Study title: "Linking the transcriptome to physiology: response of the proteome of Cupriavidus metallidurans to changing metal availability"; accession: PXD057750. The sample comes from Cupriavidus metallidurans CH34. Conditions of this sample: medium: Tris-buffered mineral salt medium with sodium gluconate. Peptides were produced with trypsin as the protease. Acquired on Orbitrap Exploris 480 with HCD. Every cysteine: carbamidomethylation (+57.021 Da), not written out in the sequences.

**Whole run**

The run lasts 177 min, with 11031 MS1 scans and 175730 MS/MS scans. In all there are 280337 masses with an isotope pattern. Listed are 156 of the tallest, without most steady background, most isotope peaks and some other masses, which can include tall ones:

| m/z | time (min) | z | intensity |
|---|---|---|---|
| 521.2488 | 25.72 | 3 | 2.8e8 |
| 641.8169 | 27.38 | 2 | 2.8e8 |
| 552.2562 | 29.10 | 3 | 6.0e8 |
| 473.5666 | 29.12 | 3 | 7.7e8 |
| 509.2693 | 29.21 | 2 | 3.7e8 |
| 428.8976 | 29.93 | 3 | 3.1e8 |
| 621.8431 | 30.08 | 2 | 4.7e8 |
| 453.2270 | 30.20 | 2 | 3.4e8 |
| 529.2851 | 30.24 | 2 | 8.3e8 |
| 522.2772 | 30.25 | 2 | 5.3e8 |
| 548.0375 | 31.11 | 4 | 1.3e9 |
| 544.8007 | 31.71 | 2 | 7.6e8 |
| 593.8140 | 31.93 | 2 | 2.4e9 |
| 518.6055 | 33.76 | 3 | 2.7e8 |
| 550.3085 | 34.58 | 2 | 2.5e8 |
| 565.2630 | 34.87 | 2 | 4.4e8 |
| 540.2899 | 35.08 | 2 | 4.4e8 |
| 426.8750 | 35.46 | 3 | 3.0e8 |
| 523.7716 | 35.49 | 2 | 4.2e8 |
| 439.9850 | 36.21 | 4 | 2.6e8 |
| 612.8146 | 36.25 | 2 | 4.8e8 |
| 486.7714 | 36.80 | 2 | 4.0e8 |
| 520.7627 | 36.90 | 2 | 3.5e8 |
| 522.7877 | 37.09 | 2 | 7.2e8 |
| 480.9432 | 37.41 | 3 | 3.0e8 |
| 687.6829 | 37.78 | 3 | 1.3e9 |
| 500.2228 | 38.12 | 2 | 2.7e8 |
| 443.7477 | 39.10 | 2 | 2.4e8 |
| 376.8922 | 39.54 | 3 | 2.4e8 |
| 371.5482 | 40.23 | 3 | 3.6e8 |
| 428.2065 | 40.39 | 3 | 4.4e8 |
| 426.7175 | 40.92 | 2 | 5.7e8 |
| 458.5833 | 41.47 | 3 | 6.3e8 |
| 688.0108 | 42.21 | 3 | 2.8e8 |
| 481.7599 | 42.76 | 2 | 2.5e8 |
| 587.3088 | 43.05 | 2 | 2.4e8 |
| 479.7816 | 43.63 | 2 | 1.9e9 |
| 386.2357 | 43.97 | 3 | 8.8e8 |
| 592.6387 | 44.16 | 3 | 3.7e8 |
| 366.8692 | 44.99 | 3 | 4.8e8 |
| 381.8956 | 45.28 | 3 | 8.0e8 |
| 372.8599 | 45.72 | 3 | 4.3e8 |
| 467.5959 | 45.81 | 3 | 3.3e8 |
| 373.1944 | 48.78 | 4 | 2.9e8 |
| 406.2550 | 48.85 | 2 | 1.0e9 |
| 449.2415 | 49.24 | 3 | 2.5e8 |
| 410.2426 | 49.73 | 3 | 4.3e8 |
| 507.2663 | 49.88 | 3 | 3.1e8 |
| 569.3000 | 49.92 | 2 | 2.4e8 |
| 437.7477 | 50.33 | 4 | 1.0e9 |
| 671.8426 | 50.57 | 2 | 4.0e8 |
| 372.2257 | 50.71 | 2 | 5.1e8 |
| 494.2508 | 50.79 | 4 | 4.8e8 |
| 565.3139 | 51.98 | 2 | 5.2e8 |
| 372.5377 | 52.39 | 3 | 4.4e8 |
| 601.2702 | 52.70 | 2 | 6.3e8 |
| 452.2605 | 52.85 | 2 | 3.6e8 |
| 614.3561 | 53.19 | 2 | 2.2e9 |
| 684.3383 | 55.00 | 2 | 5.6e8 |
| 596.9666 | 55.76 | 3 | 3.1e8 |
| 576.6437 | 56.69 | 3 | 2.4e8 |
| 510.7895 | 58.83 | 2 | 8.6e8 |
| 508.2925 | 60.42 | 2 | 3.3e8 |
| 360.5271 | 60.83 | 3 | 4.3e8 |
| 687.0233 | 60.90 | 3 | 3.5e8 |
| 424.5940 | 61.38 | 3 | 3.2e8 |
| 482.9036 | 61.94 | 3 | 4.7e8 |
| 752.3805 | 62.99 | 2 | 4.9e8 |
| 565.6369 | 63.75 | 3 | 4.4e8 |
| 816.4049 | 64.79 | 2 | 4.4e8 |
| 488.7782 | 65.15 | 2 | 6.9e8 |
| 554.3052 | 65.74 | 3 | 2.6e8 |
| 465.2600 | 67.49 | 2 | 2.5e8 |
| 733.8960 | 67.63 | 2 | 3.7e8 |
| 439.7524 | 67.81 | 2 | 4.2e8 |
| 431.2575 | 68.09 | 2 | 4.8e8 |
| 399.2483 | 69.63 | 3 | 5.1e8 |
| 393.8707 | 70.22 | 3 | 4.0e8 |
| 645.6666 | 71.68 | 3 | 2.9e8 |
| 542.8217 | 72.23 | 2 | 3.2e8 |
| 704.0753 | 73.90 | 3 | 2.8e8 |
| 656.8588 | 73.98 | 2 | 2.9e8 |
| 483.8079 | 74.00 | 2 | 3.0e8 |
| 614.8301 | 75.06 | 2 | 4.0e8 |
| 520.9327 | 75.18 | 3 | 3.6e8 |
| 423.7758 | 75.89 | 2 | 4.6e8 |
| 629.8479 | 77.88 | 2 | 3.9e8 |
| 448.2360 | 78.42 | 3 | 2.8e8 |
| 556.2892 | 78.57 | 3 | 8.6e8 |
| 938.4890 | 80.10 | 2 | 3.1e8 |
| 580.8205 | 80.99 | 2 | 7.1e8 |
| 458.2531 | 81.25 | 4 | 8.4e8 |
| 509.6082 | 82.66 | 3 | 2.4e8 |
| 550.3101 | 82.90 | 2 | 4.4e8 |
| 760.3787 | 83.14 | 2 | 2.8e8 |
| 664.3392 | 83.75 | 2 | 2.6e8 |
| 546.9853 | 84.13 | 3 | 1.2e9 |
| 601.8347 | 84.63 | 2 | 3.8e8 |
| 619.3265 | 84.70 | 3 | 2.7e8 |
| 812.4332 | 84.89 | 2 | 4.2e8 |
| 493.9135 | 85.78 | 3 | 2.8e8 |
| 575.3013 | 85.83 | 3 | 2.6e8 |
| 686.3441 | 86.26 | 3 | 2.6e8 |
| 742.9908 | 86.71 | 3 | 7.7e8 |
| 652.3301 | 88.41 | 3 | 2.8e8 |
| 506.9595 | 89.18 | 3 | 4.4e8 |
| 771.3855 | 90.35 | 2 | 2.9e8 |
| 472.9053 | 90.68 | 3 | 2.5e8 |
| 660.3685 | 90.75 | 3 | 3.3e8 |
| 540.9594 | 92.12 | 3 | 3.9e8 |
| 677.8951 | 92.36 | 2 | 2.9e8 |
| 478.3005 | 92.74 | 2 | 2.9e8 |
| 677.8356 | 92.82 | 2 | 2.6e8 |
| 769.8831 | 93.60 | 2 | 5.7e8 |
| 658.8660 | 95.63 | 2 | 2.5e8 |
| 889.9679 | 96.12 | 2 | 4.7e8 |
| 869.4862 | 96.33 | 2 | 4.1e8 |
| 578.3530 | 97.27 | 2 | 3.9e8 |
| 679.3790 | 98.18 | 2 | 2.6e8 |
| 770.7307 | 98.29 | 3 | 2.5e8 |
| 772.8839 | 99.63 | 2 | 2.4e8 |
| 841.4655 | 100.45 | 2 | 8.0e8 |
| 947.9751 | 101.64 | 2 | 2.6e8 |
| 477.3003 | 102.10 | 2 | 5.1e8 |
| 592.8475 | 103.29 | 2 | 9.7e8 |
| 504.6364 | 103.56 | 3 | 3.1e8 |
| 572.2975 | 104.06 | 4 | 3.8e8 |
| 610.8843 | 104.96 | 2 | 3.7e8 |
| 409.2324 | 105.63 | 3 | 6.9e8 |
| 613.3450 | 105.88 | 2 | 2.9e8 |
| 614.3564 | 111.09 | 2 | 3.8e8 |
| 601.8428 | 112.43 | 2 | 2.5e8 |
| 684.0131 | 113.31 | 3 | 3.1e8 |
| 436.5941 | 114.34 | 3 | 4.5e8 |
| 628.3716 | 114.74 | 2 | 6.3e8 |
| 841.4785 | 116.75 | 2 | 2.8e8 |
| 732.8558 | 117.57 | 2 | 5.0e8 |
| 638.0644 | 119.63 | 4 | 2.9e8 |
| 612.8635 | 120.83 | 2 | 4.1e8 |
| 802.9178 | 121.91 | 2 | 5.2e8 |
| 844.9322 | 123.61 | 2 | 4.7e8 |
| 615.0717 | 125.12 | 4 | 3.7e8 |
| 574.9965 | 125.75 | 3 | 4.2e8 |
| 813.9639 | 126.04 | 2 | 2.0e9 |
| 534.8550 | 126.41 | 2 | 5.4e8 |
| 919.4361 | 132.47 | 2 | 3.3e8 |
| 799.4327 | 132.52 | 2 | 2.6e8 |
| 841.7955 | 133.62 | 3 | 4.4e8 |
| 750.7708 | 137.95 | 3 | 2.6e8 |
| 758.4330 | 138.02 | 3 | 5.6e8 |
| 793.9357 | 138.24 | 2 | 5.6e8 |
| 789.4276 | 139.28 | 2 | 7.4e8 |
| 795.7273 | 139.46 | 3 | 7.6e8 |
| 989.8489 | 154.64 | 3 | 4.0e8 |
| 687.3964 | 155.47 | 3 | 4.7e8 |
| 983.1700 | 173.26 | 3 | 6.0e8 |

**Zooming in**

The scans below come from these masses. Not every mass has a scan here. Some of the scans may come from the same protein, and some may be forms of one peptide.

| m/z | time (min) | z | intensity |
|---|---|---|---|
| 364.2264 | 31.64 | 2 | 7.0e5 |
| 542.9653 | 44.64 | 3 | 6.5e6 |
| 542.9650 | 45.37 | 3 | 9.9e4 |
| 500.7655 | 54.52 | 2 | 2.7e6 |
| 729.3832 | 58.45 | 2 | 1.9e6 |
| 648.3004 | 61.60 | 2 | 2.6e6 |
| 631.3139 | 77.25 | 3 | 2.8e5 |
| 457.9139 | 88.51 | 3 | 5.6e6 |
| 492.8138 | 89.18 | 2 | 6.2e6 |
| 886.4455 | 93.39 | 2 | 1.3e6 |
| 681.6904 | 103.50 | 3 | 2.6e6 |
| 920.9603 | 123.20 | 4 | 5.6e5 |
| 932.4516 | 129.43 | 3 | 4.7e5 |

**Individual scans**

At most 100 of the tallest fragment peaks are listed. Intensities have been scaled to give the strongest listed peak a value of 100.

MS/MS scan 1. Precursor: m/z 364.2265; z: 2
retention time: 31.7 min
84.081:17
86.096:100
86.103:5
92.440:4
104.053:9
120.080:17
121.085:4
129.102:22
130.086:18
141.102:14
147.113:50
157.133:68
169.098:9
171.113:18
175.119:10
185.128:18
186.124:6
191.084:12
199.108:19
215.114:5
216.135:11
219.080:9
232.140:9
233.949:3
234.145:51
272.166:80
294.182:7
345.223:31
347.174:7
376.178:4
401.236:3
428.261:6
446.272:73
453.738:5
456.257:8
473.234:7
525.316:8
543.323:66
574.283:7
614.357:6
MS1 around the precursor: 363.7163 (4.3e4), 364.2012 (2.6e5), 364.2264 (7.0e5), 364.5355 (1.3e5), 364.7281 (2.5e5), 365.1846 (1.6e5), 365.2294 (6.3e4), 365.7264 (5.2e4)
First choice: LAPTLGR
Chance of being right: 0.99
Source protein: Tryptophan synthase beta chain (trpB, Q1LKI2)
Annotation: {"immonium L/I": 86.096, "int(AP-CO)": 141.102, "a2": 157.133, "int(AP)": 169.098, "int(LG)": 171.113, "y1": 175.119, "b2": 185.128, "int(PT)": 199.108, "y2-NH3": 215.114, "y2": 232.140, "y5++": 272.166, "y3": 345.223, "y4-H2O": 428.261, "y4": 446.272, "y5-H2O": 525.316, "y5": 543.323, "y6": 614.357}

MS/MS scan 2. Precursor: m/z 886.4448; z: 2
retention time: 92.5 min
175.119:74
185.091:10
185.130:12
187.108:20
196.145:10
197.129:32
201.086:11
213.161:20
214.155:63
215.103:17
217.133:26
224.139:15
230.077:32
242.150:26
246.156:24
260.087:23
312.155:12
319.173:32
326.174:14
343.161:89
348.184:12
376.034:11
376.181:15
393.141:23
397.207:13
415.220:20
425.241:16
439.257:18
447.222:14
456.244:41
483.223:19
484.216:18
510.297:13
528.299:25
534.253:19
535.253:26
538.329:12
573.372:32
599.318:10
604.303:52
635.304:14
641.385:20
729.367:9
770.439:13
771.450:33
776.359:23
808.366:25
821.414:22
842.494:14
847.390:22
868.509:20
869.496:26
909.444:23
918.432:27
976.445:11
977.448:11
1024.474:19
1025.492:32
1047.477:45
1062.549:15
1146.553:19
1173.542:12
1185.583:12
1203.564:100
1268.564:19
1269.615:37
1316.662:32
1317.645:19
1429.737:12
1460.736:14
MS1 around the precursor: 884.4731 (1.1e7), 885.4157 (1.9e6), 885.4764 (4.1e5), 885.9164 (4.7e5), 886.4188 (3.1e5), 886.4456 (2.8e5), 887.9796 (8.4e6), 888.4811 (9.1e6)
First choice: DVQLIGVEAAGDGLDSGR
Chance of being right: 0.99
Source protein: Tryptophan synthase beta chain (trpB, Q1LKI2)
Annotation: {"y1": 175.119, "a2": 187.108, "b2": 215.103, "int(GDG)": 230.077, "int(DSG)": 260.087, "y3": 319.173, "b3": 343.161, "b4": 456.244, "y6": 604.303, "y8": 776.359, "y9": 847.390, "y10": 918.432, "y11": 1047.477, "y12": 1146.553, "y13": 1203.564, "y14": 1316.662, "y15": 1429.737}

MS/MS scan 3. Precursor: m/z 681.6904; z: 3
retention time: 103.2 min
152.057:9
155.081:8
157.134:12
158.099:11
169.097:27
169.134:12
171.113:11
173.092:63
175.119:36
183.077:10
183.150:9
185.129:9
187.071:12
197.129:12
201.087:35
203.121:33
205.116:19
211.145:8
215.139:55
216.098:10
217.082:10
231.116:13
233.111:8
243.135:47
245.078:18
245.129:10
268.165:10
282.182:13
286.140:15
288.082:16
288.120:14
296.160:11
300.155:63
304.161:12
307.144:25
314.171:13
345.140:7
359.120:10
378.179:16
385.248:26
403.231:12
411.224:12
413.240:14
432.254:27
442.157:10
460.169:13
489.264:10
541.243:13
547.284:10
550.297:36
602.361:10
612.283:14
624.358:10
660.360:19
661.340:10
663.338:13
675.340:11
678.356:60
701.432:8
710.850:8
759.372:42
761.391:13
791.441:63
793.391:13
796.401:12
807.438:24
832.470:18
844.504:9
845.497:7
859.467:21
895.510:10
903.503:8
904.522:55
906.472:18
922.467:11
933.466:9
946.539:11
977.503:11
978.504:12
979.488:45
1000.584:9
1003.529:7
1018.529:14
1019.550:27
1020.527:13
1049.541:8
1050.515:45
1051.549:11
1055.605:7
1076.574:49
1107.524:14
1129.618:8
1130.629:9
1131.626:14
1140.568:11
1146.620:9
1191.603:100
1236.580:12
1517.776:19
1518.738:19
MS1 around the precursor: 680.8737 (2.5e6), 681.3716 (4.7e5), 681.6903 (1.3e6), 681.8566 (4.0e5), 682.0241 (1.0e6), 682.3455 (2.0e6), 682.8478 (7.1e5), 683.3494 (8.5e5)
First choice: IEGIIPALESSHAIAYACK
Chance of being right: 0.99
Source protein: Tryptophan synthase beta chain (trpB, Q1LKI2)
Annotation: {"a2": 215.139, "b2": 243.135, "b3": 300.155, "y2": 307.144, "y3": 378.179, "a4": 385.248, "b4": 413.240, "y4": 541.243, "y5": 612.283, "y12++": 675.340, "y13++": 710.850, "y14++": 759.372, "y7": 796.401, "y8": 933.466, "y10": 1107.524, "y11": 1236.580}

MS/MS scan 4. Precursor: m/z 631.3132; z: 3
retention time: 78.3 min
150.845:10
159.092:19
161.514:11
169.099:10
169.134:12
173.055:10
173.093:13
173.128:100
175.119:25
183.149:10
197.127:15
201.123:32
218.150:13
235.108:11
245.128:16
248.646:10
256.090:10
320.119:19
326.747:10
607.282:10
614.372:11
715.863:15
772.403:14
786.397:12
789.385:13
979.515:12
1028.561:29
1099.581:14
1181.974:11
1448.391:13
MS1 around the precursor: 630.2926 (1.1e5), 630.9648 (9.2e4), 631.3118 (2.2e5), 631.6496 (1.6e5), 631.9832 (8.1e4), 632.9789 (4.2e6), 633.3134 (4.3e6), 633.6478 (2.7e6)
First choice: no peptide assigned

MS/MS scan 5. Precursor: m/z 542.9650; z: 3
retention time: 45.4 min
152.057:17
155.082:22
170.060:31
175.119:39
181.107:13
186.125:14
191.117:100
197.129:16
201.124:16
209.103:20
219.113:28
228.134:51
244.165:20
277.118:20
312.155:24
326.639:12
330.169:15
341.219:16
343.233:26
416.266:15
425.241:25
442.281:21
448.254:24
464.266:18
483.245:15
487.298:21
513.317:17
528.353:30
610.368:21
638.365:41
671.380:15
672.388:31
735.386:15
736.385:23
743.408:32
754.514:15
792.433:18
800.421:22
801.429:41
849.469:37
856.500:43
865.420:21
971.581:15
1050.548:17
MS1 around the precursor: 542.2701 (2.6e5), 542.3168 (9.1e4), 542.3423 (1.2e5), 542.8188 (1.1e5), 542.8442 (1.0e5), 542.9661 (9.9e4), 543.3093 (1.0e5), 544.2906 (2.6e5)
First choice: HAAALIGGSPGVLHGNR
Chance of being right: 0.90
Source protein: Tryptophan synthase beta chain (trpB, Q1LKI2)
Annotation: {"y1": 175.119, "a2": 181.107, "b2": 209.103, "y8++": 425.241, "b5": 464.266, "y4": 483.245, "y7-NH3": 735.386, "y8": 849.469, "y11": 1050.548}
Probable second peptide in the scan: VQLQQALQR [z=2] - b2 228.134, b3 341.219, y3 416.266, y4 487.298, y7 856.500

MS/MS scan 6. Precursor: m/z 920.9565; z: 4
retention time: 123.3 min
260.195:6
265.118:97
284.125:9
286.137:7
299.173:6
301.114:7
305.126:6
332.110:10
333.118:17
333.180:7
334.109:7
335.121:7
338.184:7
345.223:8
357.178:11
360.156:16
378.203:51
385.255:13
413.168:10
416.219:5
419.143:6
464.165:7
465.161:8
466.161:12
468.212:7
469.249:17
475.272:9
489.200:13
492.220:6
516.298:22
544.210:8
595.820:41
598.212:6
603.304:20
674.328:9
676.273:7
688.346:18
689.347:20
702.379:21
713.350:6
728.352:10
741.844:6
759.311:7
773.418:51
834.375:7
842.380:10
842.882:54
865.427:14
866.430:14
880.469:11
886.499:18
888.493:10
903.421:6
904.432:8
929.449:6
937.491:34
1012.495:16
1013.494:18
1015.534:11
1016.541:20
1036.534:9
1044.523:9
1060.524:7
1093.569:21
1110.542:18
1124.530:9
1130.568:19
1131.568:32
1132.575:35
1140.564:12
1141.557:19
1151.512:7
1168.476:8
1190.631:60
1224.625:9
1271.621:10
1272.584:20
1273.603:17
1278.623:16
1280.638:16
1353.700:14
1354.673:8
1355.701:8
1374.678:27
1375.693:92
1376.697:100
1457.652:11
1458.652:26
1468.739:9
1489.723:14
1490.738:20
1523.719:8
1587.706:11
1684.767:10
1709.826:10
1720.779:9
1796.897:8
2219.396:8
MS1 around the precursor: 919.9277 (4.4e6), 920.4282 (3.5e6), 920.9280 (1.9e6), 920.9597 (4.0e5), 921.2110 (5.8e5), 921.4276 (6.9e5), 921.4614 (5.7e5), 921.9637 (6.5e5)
First choice: TYLLQDAN[Deamidated]GQIIETHSVSAGLDYPGVGPEHAWLK
Chance of being right: 0.75
Lower-ranked matches: TYLLQ[Deamidated]DANGQIIETHSVSAGLDYPGVGPEHAWLK 0.10
Source protein: Tryptophan synthase beta chain (trpB, Q1LKI2)
Annotation for the first candidate: {"y2": 260.195, "b2": 265.118, "int(GPE)": 284.125, "int(GQI)": 299.173, "int(N[Deamidated]GQ)": 301.114, "int(LQD)": 357.178, "b3": 378.203, "y8++": 469.249, "y11++": 595.820, "y7": 880.469, "y8": 937.491, "b19-NH3++": 1013.494, "y20++": 1060.524, "y11": 1190.631, "y12": 1353.700, "y13": 1468.739, "y17": 1796.897}

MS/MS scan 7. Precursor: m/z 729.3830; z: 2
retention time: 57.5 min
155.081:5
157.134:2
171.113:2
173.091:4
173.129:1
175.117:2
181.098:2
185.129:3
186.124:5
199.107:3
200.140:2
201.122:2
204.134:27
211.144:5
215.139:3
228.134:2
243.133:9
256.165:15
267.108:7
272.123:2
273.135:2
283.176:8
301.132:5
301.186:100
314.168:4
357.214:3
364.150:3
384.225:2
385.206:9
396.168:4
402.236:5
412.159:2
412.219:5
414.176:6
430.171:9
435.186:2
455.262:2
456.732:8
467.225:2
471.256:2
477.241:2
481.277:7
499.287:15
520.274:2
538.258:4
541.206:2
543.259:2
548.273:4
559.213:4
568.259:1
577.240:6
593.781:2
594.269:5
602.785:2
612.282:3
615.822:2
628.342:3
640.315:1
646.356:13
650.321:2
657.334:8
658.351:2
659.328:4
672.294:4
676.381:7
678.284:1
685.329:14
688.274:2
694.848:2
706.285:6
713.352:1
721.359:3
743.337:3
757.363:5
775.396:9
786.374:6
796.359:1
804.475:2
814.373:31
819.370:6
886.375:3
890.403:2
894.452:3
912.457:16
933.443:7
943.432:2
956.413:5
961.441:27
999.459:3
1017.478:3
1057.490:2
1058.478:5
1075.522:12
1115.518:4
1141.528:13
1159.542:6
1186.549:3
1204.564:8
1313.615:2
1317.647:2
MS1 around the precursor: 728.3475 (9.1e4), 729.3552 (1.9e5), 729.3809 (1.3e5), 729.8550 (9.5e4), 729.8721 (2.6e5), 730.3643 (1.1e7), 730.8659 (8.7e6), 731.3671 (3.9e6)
First choice: unidentified
Several fragments fit a peptide of similar m/z: AALEYHEFPTPGK [z=2] - y2 204.134, b3 256.165, y3 301.186, b4 385.206, y4 402.236, y5 499.287, b5 548.273, y6 646.356, b6 685.329, y7 775.396, b7 814.373, y8 912.457, b8 961.441, y9 1075.522, b10 1159.542, y10 1204.564, b12 1313.615, y11 1317.647

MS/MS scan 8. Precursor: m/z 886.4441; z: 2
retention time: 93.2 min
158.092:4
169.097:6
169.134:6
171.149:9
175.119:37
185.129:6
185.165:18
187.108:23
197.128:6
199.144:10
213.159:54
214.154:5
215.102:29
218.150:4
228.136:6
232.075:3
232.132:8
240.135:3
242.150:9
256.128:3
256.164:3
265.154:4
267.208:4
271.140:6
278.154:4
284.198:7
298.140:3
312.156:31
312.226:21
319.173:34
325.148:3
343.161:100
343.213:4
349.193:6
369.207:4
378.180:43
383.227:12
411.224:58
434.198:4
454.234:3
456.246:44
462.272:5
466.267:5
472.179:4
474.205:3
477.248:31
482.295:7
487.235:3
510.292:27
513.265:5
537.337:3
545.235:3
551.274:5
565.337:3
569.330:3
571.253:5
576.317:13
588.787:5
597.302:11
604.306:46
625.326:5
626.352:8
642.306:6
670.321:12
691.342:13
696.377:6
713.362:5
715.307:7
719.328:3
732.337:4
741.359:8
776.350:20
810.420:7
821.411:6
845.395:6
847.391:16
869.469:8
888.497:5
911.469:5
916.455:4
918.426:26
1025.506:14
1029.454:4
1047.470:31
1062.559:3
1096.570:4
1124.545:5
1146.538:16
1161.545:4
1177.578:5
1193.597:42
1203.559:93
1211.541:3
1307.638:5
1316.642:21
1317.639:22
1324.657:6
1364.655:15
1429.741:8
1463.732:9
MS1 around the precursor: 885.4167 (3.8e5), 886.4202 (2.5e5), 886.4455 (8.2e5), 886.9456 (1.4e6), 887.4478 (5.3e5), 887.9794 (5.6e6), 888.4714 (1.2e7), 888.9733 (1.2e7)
The same precursor as scan 2. The peaks in common include scan 2's y6, y8, y9, y10, y11, y12, y13 and y14.
First choice: DVQLIGVEAAGDGLDSGR
Chance of being right: 0.99
Source protein: Tryptophan synthase beta chain (trpB, Q1LKI2)
Annotation: {"y1-NH3": 158.092, "y1": 175.119, "a2": 187.108, "int(QL-CO)": 214.154, "b2": 215.102, "int(VQ)": 228.136, "int(QL)": 242.150, "int(LIG)": 284.198, "y3": 319.173, "b3-H2O": 325.148, "b3": 343.161, "y4": 434.198, "b4": 456.246, "b5": 569.330, "y6": 604.306, "b6": 626.352, "y7": 719.328, "y8": 776.350, "y9": 847.391, "y10": 918.426, "y11-H2O": 1029.454, "y11": 1047.470, "y12": 1146.538, "y13": 1203.559, "y14": 1316.642, "y14 13C": 1317.639}

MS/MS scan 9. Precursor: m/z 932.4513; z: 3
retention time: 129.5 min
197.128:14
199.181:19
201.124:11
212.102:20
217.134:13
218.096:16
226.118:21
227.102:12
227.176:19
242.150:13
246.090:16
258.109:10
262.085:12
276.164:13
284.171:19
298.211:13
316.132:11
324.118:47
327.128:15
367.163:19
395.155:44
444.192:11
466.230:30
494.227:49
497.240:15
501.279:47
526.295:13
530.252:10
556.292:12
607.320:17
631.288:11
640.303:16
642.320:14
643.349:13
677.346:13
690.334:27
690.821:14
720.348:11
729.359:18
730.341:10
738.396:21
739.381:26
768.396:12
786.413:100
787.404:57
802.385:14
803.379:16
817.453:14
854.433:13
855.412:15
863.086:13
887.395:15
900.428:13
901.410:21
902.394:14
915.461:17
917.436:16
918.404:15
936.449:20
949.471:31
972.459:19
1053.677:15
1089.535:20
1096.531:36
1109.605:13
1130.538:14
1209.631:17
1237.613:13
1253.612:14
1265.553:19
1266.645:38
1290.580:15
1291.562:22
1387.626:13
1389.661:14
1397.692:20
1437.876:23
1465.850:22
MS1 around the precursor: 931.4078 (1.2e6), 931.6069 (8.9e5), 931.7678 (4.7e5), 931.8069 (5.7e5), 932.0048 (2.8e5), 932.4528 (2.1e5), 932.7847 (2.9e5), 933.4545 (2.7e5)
First choice: QPDAVIACVGGGSNAMGIFYPYIEHK with an M+1 precursor
Chance of being right: 0.85
Lower-ranked matches: Q[Deamidated]PDAVIACVGGGSNAMGIFYPYIEHK 0.05
The extra dalton could be deamidation or an isotope peak.
Source protein: Tryptophan synthase beta chain (trpB, Q1LKI2)
Annotation for the first candidate: {"b2": 226.118, "y2": 284.171, "b3-NH3": 324.118, "b4-NH3": 395.155, "y7-H2O++": 466.230, "b5-NH3": 494.227, "y4": 526.295, "int(PYIEH)": 640.303, "y11-H2O++": 690.334, "y6-H2O": 768.396, "y6": 786.413, "b8": 855.412, "b9-H2O": 936.449, "y7": 949.471, "y8": 1096.531, "y9": 1209.631, "y10": 1266.645, "y11": 1397.692}

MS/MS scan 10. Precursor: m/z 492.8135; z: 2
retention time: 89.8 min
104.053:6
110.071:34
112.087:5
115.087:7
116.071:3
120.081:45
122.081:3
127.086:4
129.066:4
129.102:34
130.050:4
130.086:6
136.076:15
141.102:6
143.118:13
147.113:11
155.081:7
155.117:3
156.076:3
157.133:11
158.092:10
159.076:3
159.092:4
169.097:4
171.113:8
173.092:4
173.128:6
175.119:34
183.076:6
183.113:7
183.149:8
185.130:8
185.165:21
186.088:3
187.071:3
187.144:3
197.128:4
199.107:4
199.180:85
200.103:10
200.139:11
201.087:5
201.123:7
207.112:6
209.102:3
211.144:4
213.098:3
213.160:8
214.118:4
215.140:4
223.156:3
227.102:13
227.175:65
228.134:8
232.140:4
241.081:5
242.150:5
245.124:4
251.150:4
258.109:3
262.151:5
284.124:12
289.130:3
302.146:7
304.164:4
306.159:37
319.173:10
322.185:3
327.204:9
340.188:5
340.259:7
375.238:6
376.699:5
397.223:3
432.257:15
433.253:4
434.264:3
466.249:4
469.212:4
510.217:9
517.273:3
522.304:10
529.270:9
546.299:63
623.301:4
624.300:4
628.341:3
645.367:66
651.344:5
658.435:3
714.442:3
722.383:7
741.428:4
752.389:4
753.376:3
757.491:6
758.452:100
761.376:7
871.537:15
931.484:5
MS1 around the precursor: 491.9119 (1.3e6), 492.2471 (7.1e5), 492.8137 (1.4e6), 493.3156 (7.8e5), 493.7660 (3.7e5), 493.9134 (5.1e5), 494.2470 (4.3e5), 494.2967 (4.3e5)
First choice: LLLVNLSGR
Chance of being right: 0.99
Source protein: Tryptophan synthase beta chain (trpB, Q1LKI2)
Annotation: {"immonium R-NH3": 112.087, "y1-NH3": 158.092, "int(LS-CO)": 173.128, "y1": 175.119, "int(LS-H2O)": 183.113, "int(LV-CO)": 185.165, "a2": 199.180, "int(NL-CO)": 200.139, "int(LS)": 201.123, "int(LV)": 213.160, "int(VN)": 214.118, "b2": 227.175, "int(NL)": 228.134, "y2": 232.140, "y3-NH3": 302.146, "y3": 319.173, "int(LVN)": 327.204, "b3": 340.259, "y4": 432.257, "y5-NH3": 529.270, "y5": 546.299, "y6-NH3": 628.341, "y6": 645.367, "y7-NH3": 741.428, "y7": 758.452, "y8": 871.537}

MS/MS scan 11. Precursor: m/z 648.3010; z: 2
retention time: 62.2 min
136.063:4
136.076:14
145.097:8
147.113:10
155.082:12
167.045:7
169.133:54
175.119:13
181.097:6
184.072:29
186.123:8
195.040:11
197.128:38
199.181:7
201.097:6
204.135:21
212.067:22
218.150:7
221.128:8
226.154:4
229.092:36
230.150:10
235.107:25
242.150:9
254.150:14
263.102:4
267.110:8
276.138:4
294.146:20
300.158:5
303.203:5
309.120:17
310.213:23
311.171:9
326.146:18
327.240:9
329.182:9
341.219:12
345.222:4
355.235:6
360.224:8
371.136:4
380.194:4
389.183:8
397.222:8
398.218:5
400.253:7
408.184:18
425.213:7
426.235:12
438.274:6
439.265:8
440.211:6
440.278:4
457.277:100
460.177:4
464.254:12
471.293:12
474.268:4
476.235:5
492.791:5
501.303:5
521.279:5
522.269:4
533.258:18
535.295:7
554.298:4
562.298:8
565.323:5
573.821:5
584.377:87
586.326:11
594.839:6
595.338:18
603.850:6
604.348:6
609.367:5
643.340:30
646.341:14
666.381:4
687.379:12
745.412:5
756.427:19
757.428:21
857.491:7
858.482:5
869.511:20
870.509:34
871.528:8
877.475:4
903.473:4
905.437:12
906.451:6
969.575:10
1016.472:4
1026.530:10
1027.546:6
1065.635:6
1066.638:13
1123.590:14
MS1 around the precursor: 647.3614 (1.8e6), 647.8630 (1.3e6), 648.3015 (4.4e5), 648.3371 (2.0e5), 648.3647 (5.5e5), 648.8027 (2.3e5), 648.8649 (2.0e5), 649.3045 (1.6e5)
First choice: DFQCVIGEEAK
Chance of being right: 0.90
Source protein: Tryptophan synthase beta chain (trpB, Q1LKI2)
Annotation: {"y1": 147.113, "y2": 218.150, "a2": 235.107, "b2": 263.102, "y3-H2O": 329.182, "y4": 476.235, "y5": 533.258, "y6": 646.341, "y7": 745.412, "y8": 905.437, "y9-NH3": 1016.472}
Probable second peptide in the scan: NNPVLIGEPGVGK [z=2] - y2 204.135, b2 229.092, y3 303.203, b3 326.146, y4 360.224, b4 425.213, y5 457.277, y7 643.340, y8 756.427, y9 869.511, y11 1065.635

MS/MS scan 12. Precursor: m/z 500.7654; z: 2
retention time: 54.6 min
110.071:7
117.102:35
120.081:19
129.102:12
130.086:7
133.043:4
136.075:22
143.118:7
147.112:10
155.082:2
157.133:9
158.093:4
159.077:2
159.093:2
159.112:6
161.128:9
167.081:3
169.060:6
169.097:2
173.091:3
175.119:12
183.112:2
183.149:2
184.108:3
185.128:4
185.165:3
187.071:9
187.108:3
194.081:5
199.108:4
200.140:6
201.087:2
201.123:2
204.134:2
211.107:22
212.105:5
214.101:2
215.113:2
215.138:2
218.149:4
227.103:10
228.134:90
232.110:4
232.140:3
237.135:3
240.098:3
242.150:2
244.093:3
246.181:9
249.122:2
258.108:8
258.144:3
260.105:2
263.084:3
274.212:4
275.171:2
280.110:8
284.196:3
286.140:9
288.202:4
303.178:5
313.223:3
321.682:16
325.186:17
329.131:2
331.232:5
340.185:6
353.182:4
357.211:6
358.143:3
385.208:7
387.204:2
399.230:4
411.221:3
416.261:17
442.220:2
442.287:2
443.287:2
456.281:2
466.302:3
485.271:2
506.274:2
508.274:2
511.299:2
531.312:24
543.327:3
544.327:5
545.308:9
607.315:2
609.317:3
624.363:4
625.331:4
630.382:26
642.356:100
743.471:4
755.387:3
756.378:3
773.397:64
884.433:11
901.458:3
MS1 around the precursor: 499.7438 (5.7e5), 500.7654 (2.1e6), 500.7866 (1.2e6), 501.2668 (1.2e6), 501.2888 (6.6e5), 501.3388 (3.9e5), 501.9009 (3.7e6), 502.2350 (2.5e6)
First choice: VQMPELAGR
Chance of being right: 0.99
Source protein: Tryptophan synthase beta chain (trpB, Q1LKI2)
Annotation: {"int(LA-CO)": 157.133, "y1-NH3": 158.093, "y1": 175.119, "int(LA)": 185.128, "int(PE-CO)": 199.108, "a2": 200.140, "b2-NH3": 211.107, "y2-NH3": 215.113, "int(PE)": 227.103, "b2": 228.134, "int(QM-CO)": 232.110, "y2": 232.140, "int(LAG)": 242.150, "int(QM)": 260.105, "y3": 303.178, "y6++": 321.682, "int(PEL)": 340.185, "int(MPE)": 358.143, "y7++": 387.204, "y4-NH3": 399.230, "int(PELA)": 411.221, "y4": 416.261, "y5": 545.308, "y6-NH3": 625.331, "y6": 642.356, "y7-H2O": 755.387, "y7-NH3": 756.378, "y7": 773.397, "y8-NH3": 884.433, "y8": 901.458}

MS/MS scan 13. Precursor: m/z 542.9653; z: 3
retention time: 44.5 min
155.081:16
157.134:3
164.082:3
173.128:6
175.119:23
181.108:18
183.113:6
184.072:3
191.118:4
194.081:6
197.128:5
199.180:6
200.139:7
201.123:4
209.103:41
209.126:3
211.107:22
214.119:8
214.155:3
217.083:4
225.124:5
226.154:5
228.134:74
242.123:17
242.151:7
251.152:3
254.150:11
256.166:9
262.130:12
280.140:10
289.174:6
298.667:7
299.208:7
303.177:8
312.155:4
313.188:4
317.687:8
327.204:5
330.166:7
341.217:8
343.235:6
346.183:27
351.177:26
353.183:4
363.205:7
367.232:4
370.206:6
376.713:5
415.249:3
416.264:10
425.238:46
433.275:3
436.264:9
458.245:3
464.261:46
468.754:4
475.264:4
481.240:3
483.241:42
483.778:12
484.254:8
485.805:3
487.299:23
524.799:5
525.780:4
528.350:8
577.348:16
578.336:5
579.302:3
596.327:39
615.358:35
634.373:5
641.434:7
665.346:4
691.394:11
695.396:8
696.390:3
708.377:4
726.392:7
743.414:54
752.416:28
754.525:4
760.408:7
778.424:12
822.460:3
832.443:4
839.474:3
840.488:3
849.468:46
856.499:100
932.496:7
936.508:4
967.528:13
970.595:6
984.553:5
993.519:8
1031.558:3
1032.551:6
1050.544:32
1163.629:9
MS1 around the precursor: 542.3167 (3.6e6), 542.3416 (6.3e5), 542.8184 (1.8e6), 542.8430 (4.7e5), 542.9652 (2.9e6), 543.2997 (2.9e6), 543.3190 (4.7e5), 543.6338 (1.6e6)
The same precursor as scan 5. Recurring here: scan 5's b2, b5, y1, y4, y8, y8++ and y11.
First choice: HAAALIGGSPGVLHGNR
Chance of being right: 0.99
Source protein: Tryptophan synthase beta chain (trpB, Q1LKI2)
Annotation: {"int(PG)": 155.081, "y1": 175.119, "a2": 181.108, "b2": 209.103, "int(AAA)": 214.119, "y4++": 242.123, "int(LH)": 251.152, "int(PGV)": 254.150, "int(AAL)": 256.166, "b3-H2O": 262.130, "b3": 280.140, "b6++": 289.174, "y5++": 298.667, "b7++": 317.687, "int(AAAL)": 327.204, "y3": 346.183, "b4": 351.177, "int(PGVL)": 367.232, "y7++": 376.713, "y8++": 425.238, "a5": 436.264, "b5": 464.261, "y9++": 468.754, "y4": 483.241, "y11++": 525.780, "b6": 577.348, "y5-NH3": 579.302, "y5": 596.327, "b7": 634.373, "b8": 691.394, "y6": 695.396, "y7": 752.416, "b9-H2O": 760.408, "b9": 778.424, "y8-NH3": 832.443, "y8": 849.468, "b11": 932.496, "y9": 936.508, "y10": 993.519, "b12": 1031.558, "y11": 1050.544, "y12": 1163.629}
Probable second peptide in the scan: VQLQQALQR [z=2] - b2 228.134, y2 303.177, b3 341.217, y3 416.264, y4 487.299, y5 615.358, y6 743.414, y7 856.499, y8 984.553

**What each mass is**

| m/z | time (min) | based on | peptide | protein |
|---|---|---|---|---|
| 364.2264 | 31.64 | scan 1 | LAPTLGR | trpB |
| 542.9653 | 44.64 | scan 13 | HAAALIGGSPGVLHGNR | trpB |
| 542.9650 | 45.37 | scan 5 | HAAALIGGSPGVLHGNR | trpB |
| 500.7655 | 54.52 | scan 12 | VQMPELAGR | trpB |
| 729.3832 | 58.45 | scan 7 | no label | - |
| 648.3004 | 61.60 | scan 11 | DFQCVIGEEAK | trpB |
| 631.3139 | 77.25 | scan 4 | no label | - |
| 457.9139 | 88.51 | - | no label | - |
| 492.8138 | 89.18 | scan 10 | LLLVNLSGR | trpB |
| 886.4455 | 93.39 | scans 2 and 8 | DVQLIGVEAAGDGLDSGR | trpB |
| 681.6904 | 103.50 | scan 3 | IEGIIPALESSHAIAYACK | trpB |
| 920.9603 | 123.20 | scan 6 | TYLLQDAN[Deamidated]GQIIETHSVSAGLDYPGVGPEHAWLK (uncertain) | trpB |
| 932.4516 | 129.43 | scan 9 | QPDAVIACVGGGSNAMGIFYPYIEHK with an M+1 precursor | trpB |

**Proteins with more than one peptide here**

- Scans 1, 2, 3, 5, 6, 8, 9, 10, 11, 12 and 13: 9 peptides of Tryptophan synthase beta chain (trpB, Q1LKI2). These scans cover residues 216-330, 355-380 and 383-391 of its 407 residues.